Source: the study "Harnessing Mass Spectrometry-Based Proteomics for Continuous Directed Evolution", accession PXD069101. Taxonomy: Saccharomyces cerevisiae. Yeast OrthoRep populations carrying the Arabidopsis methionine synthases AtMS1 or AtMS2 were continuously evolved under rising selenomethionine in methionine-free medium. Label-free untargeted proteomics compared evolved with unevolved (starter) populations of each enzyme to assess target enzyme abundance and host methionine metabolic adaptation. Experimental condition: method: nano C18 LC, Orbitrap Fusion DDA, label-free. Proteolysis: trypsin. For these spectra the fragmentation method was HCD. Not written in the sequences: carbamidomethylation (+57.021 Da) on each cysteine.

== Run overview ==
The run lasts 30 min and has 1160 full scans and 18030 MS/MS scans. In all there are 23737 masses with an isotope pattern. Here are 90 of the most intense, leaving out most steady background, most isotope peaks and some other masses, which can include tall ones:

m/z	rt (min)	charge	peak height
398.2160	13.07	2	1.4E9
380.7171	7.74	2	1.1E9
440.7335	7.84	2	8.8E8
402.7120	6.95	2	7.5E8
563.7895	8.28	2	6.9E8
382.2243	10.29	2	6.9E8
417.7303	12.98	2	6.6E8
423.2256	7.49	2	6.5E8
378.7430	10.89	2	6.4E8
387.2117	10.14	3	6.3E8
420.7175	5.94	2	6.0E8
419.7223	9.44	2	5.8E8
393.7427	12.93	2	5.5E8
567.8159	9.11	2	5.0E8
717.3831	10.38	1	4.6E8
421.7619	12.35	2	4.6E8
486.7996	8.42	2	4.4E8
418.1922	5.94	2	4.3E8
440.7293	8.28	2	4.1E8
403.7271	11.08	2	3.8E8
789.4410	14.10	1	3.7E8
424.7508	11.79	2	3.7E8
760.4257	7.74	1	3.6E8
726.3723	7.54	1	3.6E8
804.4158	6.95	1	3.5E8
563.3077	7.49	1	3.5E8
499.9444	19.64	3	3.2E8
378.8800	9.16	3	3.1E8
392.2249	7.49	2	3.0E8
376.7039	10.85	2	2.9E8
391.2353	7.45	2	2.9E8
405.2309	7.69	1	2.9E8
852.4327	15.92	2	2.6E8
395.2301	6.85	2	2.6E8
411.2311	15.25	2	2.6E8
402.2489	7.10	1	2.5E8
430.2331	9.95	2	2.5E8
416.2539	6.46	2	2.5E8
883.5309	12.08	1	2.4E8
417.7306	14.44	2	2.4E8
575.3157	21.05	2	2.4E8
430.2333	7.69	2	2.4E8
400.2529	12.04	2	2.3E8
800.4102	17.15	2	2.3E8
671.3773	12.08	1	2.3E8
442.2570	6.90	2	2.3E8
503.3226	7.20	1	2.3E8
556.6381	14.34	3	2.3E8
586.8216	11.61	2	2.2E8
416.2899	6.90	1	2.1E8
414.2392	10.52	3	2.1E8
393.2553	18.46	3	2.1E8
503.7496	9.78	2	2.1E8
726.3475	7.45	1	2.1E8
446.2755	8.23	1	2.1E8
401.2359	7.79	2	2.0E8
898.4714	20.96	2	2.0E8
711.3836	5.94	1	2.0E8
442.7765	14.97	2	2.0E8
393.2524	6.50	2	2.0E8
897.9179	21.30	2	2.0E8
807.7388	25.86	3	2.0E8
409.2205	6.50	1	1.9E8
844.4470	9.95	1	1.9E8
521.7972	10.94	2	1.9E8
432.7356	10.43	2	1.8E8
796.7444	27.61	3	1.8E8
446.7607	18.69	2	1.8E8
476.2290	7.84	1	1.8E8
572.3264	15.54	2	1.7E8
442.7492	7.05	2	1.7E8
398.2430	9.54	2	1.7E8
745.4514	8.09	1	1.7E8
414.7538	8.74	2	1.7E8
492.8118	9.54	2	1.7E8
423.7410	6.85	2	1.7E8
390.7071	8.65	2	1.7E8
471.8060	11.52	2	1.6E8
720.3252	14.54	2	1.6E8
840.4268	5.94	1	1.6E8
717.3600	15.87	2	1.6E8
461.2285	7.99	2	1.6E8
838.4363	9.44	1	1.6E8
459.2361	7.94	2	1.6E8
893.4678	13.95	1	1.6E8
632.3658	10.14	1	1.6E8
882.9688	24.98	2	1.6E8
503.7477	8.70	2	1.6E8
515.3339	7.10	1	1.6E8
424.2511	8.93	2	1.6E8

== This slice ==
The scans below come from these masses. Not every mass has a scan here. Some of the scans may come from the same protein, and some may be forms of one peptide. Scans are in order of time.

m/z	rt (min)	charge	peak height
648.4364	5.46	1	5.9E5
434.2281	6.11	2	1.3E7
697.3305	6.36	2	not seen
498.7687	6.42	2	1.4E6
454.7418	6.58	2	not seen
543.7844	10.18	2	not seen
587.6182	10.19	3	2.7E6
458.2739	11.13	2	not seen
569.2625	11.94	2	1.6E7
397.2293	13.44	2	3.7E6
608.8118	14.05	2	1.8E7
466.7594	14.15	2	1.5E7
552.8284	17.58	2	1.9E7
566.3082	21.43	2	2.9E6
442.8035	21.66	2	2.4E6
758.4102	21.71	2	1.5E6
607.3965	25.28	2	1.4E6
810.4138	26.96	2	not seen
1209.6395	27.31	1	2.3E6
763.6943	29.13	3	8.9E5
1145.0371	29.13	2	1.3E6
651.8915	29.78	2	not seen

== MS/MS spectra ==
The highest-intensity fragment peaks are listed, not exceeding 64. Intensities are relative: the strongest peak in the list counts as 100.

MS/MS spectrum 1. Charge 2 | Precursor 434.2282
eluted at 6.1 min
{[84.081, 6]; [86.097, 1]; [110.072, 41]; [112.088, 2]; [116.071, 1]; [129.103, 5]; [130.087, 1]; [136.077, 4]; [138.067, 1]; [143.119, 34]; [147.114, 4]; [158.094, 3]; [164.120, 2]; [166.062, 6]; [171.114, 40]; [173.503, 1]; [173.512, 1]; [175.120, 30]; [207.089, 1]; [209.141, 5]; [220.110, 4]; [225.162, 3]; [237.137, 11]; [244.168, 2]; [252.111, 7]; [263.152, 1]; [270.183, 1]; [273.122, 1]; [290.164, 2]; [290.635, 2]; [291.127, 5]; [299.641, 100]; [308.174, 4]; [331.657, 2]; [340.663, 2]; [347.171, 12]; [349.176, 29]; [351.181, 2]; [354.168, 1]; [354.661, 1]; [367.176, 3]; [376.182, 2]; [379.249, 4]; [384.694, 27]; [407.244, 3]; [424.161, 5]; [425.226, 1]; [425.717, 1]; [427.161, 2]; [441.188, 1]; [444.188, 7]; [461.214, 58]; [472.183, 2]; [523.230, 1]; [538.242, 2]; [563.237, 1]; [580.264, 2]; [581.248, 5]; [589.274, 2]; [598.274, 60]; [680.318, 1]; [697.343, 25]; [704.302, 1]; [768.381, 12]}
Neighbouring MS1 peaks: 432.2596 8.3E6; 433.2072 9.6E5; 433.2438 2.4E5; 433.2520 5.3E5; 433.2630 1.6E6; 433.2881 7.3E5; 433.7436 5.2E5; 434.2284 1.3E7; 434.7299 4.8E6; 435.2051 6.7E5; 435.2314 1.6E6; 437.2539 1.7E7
Putative IDs:
1. VAVHNGDR - confident
From: Large ribosomal subunit protein uL6B (RPL9B, P51401)
Peaks accounted for: 299.641 (y5++), 598.274 (y5+), 461.214 (y4+), 110.072 (imm H), 171.114 (b2+), 143.119 (a2+), 175.120 (y1+), 349.176 (y6++), 384.694 (y7++), 697.343 (y6+), 347.171 (y3+), 768.381 (y7+), 237.137 (VH internal), 444.188 (y4-NH3+), 252.111 (HN internal), 424.161 (HNGD internal), 581.248 (y5-NH3+), 291.127 (y5-NH3++), 209.141 (VH-CO internal), 308.174 (AVH internal), 379.249 (a4+), 158.094 (y1-NH3+), 407.244 (b4+), 376.182 (y7-NH3++), 290.635 (y5-H2O++), 112.088 (imm R-NH3), 580.264 (y5-H2O+), 340.663 (y6-NH3++), 351.181 (VHN internal), 680.318 (y6-NH3+), 425.226 (precursor-H2O++), 270.183 (b3+), 425.717 (precursor-NH3++), 273.122 (y2-NH3+)

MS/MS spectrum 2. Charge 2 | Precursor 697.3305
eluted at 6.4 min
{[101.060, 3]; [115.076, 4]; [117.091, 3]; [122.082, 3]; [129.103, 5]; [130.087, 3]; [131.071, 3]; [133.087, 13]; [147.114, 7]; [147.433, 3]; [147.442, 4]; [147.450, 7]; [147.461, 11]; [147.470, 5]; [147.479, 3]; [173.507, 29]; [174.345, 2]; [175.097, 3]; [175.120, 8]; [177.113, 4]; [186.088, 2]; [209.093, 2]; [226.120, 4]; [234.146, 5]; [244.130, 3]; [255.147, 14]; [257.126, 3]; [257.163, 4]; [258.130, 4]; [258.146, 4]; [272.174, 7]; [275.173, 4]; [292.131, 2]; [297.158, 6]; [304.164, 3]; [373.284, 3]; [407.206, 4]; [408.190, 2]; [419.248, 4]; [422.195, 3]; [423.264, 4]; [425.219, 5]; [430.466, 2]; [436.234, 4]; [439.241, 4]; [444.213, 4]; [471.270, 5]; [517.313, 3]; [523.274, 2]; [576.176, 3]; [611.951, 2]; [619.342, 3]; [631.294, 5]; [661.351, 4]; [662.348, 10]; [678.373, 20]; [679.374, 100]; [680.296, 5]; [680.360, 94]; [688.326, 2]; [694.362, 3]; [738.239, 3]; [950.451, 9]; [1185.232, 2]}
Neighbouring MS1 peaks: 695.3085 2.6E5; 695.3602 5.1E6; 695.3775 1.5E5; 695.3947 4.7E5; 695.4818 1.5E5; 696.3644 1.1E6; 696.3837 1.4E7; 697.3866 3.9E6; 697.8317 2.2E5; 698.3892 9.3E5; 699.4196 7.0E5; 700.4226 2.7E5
Putative IDs:
1. KDAEPQSDSTTSK - probable
From: Heat shock protein STI1 (STI1, P15705)
Peaks accounted for: 950.451 (y9+), 147.114 (y1+), 297.158 (b3-H2O+), 234.146 (y2+), 129.103 (y1-H2O+), 444.213 (b4+), 226.120 (b2-H2O+), 244.130 (b2+), 130.087 (y1-NH3+), 523.274 (y5+), 688.326 (precursor-H2O++)

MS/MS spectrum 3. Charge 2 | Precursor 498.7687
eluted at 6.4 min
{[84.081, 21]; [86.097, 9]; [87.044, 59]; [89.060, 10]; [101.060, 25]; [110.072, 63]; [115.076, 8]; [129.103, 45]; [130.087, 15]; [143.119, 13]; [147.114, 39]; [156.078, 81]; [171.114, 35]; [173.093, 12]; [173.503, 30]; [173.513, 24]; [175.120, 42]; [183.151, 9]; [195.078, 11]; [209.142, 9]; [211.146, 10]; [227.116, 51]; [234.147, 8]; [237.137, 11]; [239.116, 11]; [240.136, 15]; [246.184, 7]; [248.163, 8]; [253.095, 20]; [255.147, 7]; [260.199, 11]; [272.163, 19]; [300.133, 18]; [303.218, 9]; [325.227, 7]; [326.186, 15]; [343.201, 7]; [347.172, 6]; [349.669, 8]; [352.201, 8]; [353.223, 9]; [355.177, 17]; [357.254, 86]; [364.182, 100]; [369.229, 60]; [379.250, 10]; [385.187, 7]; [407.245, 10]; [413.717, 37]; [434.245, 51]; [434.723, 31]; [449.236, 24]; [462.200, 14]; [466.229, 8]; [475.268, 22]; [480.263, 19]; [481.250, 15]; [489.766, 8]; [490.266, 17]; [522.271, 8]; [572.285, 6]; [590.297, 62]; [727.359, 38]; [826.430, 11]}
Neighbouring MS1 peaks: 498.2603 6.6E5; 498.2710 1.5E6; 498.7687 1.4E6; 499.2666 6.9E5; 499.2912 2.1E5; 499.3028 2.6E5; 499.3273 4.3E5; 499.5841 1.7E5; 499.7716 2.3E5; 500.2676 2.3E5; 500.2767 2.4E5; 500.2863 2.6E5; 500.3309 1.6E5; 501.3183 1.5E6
Against scan 1, the neutral mass is about 129.08 Da heavier. Shared peaks include scan 1's b2+ and b4+. Moved by the same mass, divided by the ion's charge: that scan's y4+ to 590.297 (y5+ here), y5+ to 727.359 (y6+ here), y5++ to 364.182 (y6++ here), y6+ to 826.430 (y7+ here), y6++ to 413.717 (y7++ here).
Putative IDs:
1. VAVHN[Deamidated]GDRK - confident
From: Large ribosomal subunit protein uL6B (RPL9B, P51401)
Peaks accounted for: 364.182 (y6++), 110.072 (imm H), 590.297 (y5+), 129.103 (y1-H2O+), 147.114 (y1+), 727.359 (y6+), 413.717 (y7++), 171.114 (b2+), 449.236 (y8++), 475.268 (y4+), 84.081 (imm K-NH3), 355.177 (y6-H2O++), 130.087 (y1-NH3+), 143.119 (a2+), 826.430 (y7+), 379.250 (a4+), 407.245 (b4+), 303.218 (y2+), 489.766 (precursor-H2O++), 522.271 (b5+), 572.285 (y5-H2O+)

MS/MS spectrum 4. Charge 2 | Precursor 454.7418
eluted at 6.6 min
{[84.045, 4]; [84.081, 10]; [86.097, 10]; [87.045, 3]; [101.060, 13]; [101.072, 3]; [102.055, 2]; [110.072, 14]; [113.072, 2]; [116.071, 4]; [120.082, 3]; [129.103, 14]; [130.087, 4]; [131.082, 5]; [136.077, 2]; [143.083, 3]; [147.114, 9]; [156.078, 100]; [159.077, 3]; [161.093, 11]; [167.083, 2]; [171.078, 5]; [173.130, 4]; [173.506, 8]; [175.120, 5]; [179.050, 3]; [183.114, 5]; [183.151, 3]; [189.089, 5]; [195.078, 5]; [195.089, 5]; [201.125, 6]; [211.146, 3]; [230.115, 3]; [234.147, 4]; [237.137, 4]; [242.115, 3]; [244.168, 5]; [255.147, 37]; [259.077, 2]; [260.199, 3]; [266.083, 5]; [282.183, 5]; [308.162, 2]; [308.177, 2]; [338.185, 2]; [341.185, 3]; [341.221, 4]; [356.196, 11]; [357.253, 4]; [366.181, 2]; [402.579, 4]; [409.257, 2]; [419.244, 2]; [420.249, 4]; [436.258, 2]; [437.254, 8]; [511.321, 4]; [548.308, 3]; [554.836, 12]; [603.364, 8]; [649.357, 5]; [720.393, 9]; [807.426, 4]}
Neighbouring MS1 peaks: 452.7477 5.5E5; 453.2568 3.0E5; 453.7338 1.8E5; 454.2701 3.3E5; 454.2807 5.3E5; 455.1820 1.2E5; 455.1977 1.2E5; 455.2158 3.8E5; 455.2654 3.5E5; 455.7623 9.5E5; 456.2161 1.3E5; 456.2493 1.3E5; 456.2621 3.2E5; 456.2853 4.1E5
Putative IDs:
1. TSATQSVSK - probable
From: Orotate phosphoribosyltransferase 2 (URA10, P30402)
Peaks accounted for: 129.103 (y1-H2O+), 161.093 (a2+), 84.081 (imm K-NH3), 147.114 (y1+), 720.393 (y7+), 649.357 (y6+), 189.089 (b2+), 171.078 (b2-H2O+), 84.045 (imm Q-NH3), 130.087 (y1-NH3+), 807.426 (y8+), 234.147 (y2+), 420.249 (y4+), 101.072 (imm Q), 242.115 (b3-H2O+), 548.308 (y5+)

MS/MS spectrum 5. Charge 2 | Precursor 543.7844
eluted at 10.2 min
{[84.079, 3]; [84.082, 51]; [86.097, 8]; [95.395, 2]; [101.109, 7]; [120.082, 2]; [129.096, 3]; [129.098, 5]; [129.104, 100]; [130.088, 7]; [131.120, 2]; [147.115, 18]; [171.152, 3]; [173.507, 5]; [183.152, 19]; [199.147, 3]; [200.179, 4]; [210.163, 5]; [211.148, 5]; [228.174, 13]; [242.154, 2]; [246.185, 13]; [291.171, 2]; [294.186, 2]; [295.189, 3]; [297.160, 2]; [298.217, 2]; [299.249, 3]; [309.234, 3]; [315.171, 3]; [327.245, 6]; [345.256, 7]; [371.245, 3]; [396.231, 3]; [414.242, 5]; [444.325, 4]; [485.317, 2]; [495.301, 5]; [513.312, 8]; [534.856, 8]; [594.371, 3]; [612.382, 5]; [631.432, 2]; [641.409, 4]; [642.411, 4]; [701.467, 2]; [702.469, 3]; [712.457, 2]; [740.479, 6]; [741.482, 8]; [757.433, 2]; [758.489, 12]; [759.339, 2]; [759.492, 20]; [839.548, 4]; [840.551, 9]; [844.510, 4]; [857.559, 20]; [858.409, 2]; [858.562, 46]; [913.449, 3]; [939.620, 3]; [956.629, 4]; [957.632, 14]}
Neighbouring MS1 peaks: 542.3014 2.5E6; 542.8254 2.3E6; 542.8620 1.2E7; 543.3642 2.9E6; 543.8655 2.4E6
Putative IDs:
1. SNQADSLPVR - possible
From: Acireductone dioxygenase (ADI1, Q03677), if the peptide is right
Peaks accounted for: 86.097 (imm L/I), 371.245 (y3+), 757.433 (y7+)

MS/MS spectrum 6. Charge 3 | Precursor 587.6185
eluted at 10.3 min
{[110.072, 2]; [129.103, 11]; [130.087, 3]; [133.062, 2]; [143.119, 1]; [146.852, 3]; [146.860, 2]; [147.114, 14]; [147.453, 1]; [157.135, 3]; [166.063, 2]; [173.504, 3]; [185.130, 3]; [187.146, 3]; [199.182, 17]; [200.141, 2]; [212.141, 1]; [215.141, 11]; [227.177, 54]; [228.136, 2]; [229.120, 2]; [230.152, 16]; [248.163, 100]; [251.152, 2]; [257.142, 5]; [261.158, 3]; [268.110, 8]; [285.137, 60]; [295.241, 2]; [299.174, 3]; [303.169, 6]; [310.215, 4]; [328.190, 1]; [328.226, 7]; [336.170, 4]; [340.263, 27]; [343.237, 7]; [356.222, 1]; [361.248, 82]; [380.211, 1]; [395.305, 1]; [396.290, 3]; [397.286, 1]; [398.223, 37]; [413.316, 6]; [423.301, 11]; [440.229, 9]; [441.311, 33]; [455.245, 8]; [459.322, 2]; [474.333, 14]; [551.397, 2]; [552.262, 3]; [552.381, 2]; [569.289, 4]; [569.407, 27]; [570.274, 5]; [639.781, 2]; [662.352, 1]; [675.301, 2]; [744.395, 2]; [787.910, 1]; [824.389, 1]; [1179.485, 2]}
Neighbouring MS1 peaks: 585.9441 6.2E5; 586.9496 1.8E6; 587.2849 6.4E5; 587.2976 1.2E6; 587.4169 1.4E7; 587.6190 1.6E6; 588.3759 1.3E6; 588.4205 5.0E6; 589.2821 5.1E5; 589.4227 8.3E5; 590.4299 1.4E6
Putative IDs:
1. IANIAVDGDDDN[Deamidated]GTNKK - likely
2. IANIAVDGDDDNGTN[Deamidated]KK - unlikely
From: Vacuolar protein sorting-associated protein 74 (VPS74, Q06385), if the peptide is right
Peaks accounted for, assuming the first: 147.114 (y1+), 129.103 (y1-H2O+), 130.087 (y1-NH3+), 299.174 (b3+), 185.130 (b2+), 157.135 (a2+), 675.301 (y13++), 1179.485 (y11+), 639.781 (y12++), 824.389 (y16++), 662.352 (y6+)

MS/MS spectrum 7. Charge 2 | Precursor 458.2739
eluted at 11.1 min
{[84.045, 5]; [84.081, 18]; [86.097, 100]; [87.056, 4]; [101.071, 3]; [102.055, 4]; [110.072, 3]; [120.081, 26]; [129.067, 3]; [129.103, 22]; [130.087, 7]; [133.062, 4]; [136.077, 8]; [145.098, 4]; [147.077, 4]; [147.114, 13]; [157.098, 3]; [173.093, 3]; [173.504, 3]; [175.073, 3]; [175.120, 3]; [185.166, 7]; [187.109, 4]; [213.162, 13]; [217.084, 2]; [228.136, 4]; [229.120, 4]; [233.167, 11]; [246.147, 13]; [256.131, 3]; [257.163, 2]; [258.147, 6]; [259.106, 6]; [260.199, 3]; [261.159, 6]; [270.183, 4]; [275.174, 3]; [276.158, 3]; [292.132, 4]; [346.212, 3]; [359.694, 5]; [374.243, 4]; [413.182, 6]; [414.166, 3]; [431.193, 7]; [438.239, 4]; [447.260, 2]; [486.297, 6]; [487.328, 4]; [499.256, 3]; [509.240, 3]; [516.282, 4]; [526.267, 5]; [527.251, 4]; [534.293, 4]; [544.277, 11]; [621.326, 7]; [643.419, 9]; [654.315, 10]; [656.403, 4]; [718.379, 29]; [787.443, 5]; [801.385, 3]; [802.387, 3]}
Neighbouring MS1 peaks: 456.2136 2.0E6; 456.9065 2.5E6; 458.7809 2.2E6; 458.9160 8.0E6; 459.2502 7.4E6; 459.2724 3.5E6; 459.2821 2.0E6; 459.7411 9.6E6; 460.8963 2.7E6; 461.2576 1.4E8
Putative IDs:
1. KMGLPIEK - confident
From: Threonine synthase (THR4, P16120)
Peaks accounted for: 86.097 (imm L/I), 129.103 (y1-H2O+), 84.081 (imm K-NH3), 147.114 (y1+), 130.087 (y1-NH3+), 258.147 (y2-H2O+), 486.297 (y4+), 84.045 (imm E-H2O), 787.443 (y7+), 102.055 (imm E), 656.403 (y6+), 276.158 (y2+)

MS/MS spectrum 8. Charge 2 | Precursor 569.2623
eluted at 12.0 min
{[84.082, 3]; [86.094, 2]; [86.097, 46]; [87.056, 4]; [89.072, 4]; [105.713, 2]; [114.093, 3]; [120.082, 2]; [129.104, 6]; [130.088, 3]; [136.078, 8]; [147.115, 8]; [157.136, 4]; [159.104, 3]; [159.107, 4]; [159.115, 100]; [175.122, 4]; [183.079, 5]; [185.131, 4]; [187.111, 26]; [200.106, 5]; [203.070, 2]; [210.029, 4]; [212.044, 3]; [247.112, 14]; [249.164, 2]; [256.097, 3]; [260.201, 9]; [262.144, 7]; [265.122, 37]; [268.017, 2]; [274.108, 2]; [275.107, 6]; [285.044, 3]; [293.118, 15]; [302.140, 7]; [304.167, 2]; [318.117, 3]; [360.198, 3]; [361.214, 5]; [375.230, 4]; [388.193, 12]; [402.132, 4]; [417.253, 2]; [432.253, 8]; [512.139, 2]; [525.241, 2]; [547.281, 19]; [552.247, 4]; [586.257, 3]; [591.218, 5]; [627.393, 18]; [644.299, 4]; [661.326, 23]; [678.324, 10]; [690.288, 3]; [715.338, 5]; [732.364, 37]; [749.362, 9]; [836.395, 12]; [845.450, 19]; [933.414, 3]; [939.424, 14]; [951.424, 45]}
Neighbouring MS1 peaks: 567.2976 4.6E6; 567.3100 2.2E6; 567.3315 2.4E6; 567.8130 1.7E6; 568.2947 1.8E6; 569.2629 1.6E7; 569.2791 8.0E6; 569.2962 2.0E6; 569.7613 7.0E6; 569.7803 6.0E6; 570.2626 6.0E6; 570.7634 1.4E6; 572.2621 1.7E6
Putative IDs:
1. SVDSAMDAVDK - confident
From: Elongation factor 1-gamma 1 (CAM1, P29547)
Peaks accounted for: 159.115 (a2+), 951.424 (y9+), 187.111 (b2+), 547.281 (y5+), 836.395 (y8+), 678.324 (y6+), 749.362 (y7+), 147.115 (y1+), 432.253 (y4+), 302.140 (b3+), 262.144 (y2+), 129.104 (y1-H2O+), 361.214 (y3+), 933.414 (y9-H2O+), 130.088 (y1-NH3+), 256.097 (DSA-H2O internal), 84.082 (imm K-NH3), 318.117 (AMD internal), 203.070 (DS internal), 274.108 (DSA internal)

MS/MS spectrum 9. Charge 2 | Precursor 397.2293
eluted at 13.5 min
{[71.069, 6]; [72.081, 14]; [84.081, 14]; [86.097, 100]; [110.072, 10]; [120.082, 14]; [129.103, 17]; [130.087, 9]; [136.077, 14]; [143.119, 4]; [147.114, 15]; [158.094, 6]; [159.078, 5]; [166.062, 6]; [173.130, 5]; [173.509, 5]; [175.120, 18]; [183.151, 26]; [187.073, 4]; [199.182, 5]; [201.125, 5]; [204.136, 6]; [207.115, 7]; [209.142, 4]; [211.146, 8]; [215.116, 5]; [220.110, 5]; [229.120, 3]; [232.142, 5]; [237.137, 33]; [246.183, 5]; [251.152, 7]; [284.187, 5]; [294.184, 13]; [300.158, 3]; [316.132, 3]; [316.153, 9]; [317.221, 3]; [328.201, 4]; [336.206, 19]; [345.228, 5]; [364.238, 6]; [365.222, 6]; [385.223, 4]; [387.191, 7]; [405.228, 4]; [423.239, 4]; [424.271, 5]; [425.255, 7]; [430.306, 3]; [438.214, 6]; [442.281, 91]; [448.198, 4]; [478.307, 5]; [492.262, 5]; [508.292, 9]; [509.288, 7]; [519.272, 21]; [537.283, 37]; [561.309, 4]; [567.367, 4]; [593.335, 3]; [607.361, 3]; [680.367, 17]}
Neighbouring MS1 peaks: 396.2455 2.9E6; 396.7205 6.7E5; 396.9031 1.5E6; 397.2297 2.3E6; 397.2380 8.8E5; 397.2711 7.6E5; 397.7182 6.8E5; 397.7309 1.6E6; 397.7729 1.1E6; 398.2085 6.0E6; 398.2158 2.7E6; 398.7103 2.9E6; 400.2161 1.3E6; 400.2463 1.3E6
Putative IDs:
1. ISDLAFK - confident
From: Protein arginine N-methyltransferase 1 (HMT1, P38074)
Peaks accounted for: 86.097 (imm L/I), 129.103 (y1-H2O+), 680.367 (y6+), 147.114 (y1+), 120.082 (imm F), 84.081 (imm K-NH3), 294.184 (y2+), 316.153 (b3+), 130.087 (y1-NH3+), 387.191 (SDLA internal), 365.222 (y3+), 201.125 (b2+), 478.307 (y4+), 173.130 (a2+), 593.335 (y5+), 300.158 (DLA internal)

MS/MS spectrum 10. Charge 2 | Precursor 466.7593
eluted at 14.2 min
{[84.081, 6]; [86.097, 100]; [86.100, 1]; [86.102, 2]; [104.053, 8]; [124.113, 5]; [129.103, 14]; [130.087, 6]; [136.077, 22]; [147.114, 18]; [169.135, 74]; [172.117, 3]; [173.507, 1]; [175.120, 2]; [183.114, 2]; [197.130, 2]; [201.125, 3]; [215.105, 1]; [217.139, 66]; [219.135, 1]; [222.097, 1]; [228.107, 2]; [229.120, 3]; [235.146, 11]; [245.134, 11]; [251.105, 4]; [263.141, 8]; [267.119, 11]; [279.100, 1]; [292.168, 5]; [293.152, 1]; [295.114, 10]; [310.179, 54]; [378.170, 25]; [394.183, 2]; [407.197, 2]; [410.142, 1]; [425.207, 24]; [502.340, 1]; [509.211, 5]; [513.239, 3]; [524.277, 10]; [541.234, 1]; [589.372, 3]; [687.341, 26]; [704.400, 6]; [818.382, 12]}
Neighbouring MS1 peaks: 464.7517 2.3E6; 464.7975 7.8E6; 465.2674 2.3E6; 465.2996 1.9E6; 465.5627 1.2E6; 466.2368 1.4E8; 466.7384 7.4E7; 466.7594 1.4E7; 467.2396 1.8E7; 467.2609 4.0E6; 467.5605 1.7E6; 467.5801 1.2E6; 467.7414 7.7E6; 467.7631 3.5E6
Putative IDs:
1. LDDSTLLR - confident
From: SEC14 cytosolic factor (SEC14, P24280) (or a close relative)
Peaks accounted for: 86.097 (imm L/I), 704.400 (y6+), 589.372 (y5+), 201.125 (a2+), 229.120 (b2+), 175.120 (y1+), 502.340 (y4+)

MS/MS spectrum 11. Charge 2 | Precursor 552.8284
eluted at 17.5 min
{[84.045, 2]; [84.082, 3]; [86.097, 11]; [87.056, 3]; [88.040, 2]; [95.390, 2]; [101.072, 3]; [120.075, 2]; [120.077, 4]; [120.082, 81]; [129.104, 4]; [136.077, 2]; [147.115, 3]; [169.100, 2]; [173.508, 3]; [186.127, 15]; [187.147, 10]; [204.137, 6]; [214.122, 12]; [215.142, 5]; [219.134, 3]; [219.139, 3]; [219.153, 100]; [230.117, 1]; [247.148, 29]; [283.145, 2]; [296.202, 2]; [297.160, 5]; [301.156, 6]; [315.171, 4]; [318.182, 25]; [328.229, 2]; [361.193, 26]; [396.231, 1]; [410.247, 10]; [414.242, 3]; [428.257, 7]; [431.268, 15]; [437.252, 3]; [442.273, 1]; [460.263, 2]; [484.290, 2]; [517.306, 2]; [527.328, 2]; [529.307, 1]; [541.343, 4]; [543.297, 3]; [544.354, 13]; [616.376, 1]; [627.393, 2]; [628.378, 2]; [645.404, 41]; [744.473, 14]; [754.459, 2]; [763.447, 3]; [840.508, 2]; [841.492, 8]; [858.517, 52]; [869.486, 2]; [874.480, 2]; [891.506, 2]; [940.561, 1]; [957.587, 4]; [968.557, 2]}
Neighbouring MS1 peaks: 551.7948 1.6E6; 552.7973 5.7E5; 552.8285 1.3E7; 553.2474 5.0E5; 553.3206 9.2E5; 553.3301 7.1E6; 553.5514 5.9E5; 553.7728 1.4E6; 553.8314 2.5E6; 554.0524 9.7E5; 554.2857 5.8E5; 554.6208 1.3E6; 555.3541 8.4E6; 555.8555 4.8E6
Putative IDs:
1. FVNVTLINGK - confident
From: a variant or close relative of Small ribosomal subunit protein eS30A (RPS30A, P0CX33)
Peaks accounted for: 219.153 (a2+), 120.082 (imm F), 858.517 (y8+), 645.404 (y6+), 247.148 (b2+), 361.193 (b3+), 318.182 (y3+), 431.268 (y4+), 186.127 (y2-H2O+), 744.473 (y7+), 544.354 (y5+), 214.122 (VN internal), 86.097 (imm L/I), 187.147 (TL-CO internal), 841.492 (y8-NH3+), 428.257 (NVTL internal), 204.137 (y2+), 301.156 (y3-NH3+), 215.142 (TL internal), 297.160 (NVT-H2O internal), 957.587 (y9+), 129.104 (y1-H2O+), 315.171 (NVT internal), 414.242 (y4-NH3+), 87.056 (imm N), 543.297 (b5-H2O+), 84.082 (imm K-NH3), 147.115 (y1+), 628.378 (y6-NH3+), 840.508 (y8-H2O+), 460.263 (b4+), 328.229 (TLI internal), 527.328 (y5-NH3+), 627.393 (y6-H2O+), 442.273 (TLIN internal), 940.561 (y9-NH3+)

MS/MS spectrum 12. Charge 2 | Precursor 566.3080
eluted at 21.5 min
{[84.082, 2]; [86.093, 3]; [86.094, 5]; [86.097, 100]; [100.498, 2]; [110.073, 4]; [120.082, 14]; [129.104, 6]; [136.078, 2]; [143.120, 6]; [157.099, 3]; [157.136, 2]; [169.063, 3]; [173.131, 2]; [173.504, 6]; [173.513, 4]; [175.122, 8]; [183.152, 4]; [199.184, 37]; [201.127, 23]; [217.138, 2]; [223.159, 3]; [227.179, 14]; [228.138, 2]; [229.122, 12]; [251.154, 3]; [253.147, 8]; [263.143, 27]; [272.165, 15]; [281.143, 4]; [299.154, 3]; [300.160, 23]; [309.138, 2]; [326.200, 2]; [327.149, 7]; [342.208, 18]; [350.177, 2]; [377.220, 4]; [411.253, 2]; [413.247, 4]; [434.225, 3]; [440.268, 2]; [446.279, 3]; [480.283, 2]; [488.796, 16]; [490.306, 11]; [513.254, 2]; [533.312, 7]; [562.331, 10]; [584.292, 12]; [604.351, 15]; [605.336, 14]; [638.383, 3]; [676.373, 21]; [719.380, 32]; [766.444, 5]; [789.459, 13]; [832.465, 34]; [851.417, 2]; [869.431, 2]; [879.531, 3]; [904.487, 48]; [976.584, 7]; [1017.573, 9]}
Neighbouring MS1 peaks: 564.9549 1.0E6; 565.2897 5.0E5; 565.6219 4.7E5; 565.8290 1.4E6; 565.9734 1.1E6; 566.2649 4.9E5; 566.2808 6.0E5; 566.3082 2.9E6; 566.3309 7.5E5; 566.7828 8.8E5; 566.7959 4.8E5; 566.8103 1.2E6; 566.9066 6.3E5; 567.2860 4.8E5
Putative IDs:
1. [Acetyl]-SGIIDASSALR - confident
From: Cell division control protein 11 (CDC11, P32458)
Peaks accounted for: 86.097 (imm L/I), 832.465 (y8+), 719.380 (y7+), 300.160 (b3+), 272.165 (a3+), 604.351 (y6+), 175.122 (y1+), 533.312 (y5+), 413.247 (b4+), 446.279 (y4+), 169.063 (b2-H2O+)
Apparently also in the isolation window: ILDLADITTR (2+, m/z 565.83): 227.179 (b2+), 342.208 (b3+), 377.220 (y3+), 490.306 (y4+), 605.336 (y5+), 676.373 (y6+), 789.459 (y7+), 904.487 (y8+), 1017.573 (y9+)

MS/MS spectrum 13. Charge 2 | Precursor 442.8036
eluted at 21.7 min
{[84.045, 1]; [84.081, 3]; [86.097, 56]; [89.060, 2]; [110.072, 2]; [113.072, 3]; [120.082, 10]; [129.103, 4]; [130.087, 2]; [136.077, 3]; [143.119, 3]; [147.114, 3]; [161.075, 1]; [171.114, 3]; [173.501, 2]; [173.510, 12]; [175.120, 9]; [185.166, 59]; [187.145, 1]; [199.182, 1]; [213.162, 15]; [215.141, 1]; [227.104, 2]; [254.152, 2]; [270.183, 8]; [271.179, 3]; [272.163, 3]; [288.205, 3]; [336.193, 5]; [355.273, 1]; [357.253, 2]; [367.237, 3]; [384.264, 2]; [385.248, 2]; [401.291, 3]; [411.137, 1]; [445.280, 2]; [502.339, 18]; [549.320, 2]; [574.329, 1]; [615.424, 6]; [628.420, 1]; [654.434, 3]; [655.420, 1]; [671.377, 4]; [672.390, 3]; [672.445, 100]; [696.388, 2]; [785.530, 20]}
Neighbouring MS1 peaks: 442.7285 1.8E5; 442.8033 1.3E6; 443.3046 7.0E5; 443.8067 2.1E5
Putative IDs:
1. VLGLTILR - confident
From: Small nuclear ribonucleoprotein-associated protein B (SMB1, P40018)
Peaks accounted for: 672.445 (y6+), 185.166 (a2+), 86.097 (imm L/I), 785.530 (y7+), 502.339 (y4+), 213.162 (b2+), 175.120 (y1+), 270.183 (b3+), 615.424 (y5+), 271.179 (y2-NH3+), 272.163 (GLT internal), 143.119 (LG-CO internal), 401.291 (y3+), 654.434 (y6-H2O+), 171.114 (LG internal), 288.205 (y2+), 385.248 (LGLT internal), 384.264 (y3-NH3+), 254.152 (GLT-H2O internal), 655.420 (y6-NH3+), 187.145 (LT-CO internal), 215.141 (LT internal)

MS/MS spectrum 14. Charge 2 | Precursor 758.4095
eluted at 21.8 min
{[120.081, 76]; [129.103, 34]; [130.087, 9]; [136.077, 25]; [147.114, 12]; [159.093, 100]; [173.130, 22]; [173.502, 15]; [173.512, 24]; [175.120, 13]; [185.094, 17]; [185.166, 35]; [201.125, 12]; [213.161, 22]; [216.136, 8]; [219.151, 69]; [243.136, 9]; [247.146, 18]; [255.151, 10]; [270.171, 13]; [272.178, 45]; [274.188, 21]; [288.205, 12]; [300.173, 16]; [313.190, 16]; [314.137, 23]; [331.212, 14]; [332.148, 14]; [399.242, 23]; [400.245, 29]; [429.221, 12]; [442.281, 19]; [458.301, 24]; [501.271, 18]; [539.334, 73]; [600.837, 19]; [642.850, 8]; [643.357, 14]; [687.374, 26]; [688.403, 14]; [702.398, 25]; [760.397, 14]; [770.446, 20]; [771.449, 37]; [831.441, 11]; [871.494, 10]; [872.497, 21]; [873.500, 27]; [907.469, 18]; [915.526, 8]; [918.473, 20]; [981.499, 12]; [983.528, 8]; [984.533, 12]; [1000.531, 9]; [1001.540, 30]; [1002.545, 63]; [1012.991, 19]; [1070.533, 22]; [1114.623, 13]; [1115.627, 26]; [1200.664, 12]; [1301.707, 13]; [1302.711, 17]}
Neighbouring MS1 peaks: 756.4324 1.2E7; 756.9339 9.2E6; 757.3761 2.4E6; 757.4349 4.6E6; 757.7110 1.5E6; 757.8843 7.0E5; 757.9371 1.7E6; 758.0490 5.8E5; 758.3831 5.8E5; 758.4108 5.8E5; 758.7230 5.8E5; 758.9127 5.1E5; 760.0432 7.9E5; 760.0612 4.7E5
Putative IDs:
1. SIDPTSNLSVLDVR - probable
From: Dynamin-related protein DNM1 (DNM1, P54861)
Peaks accounted for: 173.130 (a2+), 274.188 (y2+), 600.837 (y11++), 688.403 (y6+), 175.120 (y1+), 201.125 (b2+), 1200.664 (y11+), 915.526 (y8+)

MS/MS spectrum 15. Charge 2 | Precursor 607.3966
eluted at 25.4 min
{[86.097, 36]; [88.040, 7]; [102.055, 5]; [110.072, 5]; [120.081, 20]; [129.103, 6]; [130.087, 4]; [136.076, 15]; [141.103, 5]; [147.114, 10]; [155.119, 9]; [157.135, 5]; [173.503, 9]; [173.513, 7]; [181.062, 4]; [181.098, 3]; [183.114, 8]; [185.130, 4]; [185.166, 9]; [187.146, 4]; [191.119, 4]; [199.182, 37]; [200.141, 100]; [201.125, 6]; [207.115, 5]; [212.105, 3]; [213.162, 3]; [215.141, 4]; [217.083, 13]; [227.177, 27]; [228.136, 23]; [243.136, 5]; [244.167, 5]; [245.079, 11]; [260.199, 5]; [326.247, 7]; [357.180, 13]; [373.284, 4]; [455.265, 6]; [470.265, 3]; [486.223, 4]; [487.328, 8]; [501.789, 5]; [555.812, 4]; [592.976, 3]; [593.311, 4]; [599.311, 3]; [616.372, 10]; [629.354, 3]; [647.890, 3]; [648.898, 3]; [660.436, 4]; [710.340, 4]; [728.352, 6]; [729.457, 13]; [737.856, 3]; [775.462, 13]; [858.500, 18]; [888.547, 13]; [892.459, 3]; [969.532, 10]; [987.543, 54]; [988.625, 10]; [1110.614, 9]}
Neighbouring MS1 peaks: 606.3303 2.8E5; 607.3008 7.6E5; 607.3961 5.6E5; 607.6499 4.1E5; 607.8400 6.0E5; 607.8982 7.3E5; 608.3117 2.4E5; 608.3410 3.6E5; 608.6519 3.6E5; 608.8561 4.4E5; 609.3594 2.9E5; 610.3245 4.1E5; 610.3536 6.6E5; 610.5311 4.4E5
Putative IDs:
1. LIVLDTSLLVK - confident
From: 5'-AMP-activated protein kinase subunit gamma (SNF4, P12904)
Peaks accounted for: 199.182 (a2+), 86.097 (imm L/I), 227.177 (b2+), 888.547 (y8+), 775.462 (y7+), 147.114 (y1+), 88.040 (imm D), 326.247 (b3+), 129.103 (y1-H2O+), 130.087 (y1-NH3+), 660.436 (y6+)
Apparently also in the isolation window: NIEELENLLK (2+, m/z 607.84): 228.136 (b2+), 260.199 (y2+), 357.180 (b3+), 373.284 (y3+), 486.223 (b4+), 487.328 (y4+), 599.311 (b5+), 616.372 (y5+), 728.352 (b6+), 729.457 (y6+), 858.500 (y7+), 987.543 (y8+)

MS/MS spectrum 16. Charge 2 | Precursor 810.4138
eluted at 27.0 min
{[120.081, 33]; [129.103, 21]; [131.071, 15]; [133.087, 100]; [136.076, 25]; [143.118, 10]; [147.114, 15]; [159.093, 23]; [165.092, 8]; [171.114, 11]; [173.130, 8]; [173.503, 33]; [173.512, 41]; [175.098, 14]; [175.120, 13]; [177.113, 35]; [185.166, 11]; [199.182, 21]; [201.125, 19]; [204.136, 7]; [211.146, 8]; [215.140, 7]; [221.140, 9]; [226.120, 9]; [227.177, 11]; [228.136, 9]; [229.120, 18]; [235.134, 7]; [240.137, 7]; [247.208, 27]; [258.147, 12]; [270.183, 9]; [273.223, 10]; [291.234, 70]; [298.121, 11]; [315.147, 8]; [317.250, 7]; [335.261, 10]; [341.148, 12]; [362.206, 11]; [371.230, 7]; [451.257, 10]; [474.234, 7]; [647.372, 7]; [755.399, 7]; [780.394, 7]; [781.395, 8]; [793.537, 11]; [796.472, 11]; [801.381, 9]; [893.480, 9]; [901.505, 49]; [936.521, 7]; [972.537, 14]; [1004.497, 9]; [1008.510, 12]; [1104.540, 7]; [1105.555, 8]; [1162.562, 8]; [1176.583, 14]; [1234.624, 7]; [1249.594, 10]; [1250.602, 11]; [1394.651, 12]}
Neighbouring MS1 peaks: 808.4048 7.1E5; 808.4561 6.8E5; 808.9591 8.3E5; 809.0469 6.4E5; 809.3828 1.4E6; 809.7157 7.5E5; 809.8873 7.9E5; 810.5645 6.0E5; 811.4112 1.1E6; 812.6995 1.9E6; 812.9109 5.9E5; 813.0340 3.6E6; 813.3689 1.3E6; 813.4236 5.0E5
Putative IDs:
1. GISISSAYSVMSYVR - probable
From: SEC14 cytosolic factor (SEC14, P24280)
Peaks accounted for: 136.076 (imm Y), 175.120 (y1+), 258.147 (b3+), 1250.602 (y11+ 13C), 171.114 (b2+), 1249.594 (y11+), 143.118 (a2+), 1004.497 (y8+), 1162.562 (y10+), 371.230 (b4+), 240.137 (b3-H2O+)

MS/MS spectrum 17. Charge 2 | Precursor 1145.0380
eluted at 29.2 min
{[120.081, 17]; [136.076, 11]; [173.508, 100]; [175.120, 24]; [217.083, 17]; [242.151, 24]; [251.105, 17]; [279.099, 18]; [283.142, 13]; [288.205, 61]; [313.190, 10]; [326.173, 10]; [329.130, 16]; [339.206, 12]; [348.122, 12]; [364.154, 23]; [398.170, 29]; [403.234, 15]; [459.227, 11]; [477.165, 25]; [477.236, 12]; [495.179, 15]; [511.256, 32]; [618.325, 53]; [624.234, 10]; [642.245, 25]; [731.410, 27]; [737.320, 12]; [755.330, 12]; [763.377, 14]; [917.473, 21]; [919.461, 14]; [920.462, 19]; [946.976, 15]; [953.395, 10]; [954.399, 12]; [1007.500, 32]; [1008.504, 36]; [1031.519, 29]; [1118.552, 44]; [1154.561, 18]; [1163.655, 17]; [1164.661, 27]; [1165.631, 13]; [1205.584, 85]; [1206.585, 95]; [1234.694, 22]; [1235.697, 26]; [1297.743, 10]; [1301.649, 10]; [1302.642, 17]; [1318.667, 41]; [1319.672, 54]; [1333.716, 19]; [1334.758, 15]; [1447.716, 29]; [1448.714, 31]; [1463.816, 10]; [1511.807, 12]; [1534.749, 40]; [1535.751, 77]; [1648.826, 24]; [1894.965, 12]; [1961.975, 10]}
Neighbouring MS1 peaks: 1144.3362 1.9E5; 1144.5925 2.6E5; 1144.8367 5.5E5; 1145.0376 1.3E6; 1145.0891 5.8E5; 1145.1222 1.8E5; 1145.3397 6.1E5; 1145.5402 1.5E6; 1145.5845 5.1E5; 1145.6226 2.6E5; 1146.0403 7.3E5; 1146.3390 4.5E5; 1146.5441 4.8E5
Putative IDs:
1. DYSEFLSELSSNGEISQDLR - confident
From: Bifunctional purine biosynthesis protein ADE17 (ADE17, P38009)
Peaks accounted for: 1206.585 (y11+ 13C), 1205.584 (y11+), 288.205 (y2+), 1319.672 (y12+ 13C), 618.325 (y5+), 1118.552 (y10+), 1318.667 (y12+), 1534.749 (y14+), 1448.714 (y13+ 13C), 1447.716 (y13+), 1031.519 (y9+), 731.410 (y6+), 477.165 (b4-H2O+), 642.245 (b5+), 175.120 (y1+), 364.154 (SEF internal), 917.473 (y8+), 279.099 (b2+), 120.081 (imm F), 251.105 (a2+), 217.083 (SE internal), 495.179 (b4+), 403.234 (y3+), 755.330 (b6+), 477.236 (SEFL internal), 348.122 (b3-H2O+), 737.320 (b6-H2O+), 954.399 (b8-H2O+ 13C), 136.076 (imm Y), 624.234 (b5-H2O+), 953.395 (b8-H2O+), 1301.649 (y12-NH3+)

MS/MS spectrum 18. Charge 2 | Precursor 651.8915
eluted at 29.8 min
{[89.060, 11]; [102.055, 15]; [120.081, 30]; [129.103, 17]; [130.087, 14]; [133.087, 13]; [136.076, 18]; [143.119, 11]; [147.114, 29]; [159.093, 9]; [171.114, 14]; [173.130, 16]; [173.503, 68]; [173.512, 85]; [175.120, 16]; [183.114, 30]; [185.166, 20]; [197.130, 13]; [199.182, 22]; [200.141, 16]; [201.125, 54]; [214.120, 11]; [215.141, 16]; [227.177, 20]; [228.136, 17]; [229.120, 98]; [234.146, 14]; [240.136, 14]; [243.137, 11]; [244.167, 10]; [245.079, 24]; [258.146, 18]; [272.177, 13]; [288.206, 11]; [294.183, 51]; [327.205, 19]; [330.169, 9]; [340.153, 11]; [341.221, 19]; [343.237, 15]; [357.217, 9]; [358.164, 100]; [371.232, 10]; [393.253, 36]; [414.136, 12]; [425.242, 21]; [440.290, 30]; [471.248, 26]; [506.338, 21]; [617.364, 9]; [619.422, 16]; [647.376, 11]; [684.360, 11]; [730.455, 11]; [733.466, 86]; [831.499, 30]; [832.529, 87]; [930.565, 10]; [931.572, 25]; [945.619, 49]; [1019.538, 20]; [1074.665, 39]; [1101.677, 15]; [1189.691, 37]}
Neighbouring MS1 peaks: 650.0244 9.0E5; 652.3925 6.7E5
Putative IDs:
1. LDELVNLLVFK - confident
From: Protein PET10 (PET10, P36139)
Peaks accounted for: 358.164 (b3+), 229.120 (b2+), 832.529 (y7+), 733.466 (y6+), 201.125 (a2+), 294.183 (y2+), 945.619 (y8+), 1074.665 (y9+), 1189.691 (y10+), 393.253 (y3+), 120.081 (imm F), 440.290 (LVNL internal), 147.114 (y1+), 471.248 (b4+), 245.079 (DE internal), 199.182 (LL-CO internal), 506.338 (y4+), 227.177 (LL internal), 327.205 (LVN internal), 341.221 (NLL internal), 228.136 (NL internal), 129.103 (y1-H2O+), 200.141 (NL-CO internal), 619.422 (y5+), 215.141 (EL-CO internal), 102.055 (imm E), 130.087 (y1-NH3+), 214.120 (VN internal), 243.137 (EL internal), 684.360 (b6+), 340.153 (b3-H2O+), 330.169 (a3+)

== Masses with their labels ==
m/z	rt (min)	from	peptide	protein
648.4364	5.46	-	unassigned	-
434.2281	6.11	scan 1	VAVHNGDR	RPL9B
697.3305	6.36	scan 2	KDAEPQSDSTTSK	STI1
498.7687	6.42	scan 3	VAVHN[Deamidated]GDRK	RPL9B
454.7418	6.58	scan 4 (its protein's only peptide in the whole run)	TSATQSVSK	URA10 (rests on one peptide)
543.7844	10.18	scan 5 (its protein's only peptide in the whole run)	SNQADSLPVR (uncertain)	ADI1, if the peptide is right (rests on one peptide)
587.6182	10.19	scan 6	IANIAVDGDDDN[Deamidated]GTNKK (uncertain)	VPS74, if the peptide is right
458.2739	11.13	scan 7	KMGLPIEK	THR4
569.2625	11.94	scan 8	SVDSAMDAVDK	CAM1
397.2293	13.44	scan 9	ISDLAFK	HMT1
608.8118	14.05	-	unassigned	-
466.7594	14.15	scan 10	LDDSTLLR	SEC14 (or a close relative)
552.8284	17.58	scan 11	FVNVTLINGK	a variant or close relative of RPS30A
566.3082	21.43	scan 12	[Acetyl]-SGIIDASSALR	CDC11
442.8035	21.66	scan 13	VLGLTILR	SMB1
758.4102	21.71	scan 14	SIDPTSNLSVLDVR	DNM1
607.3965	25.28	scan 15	LIVLDTSLLVK	SNF4
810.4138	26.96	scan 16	GISISSAYSVMSYVR	SEC14
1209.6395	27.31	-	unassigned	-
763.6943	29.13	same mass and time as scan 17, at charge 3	DYSEFLSELSSNGEISQDLR	ADE17
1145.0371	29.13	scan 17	DYSEFLSELSSNGEISQDLR	ADE17
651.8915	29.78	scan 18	LDELVNLLVFK	PET10

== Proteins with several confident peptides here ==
- Scans 1 and 3: 2 peptides of Large ribosomal subunit protein uL6B (RPL9B, P51401). These scans cover residues 55-63 of its 191 residues.
- Scans 10 and 16: 2 peptides of SEC14 cytosolic factor (SEC14, P24280). These scans cover residues 53-60 and 181-195 of its 304 residues. 1 of the peptides could also come from a close relative.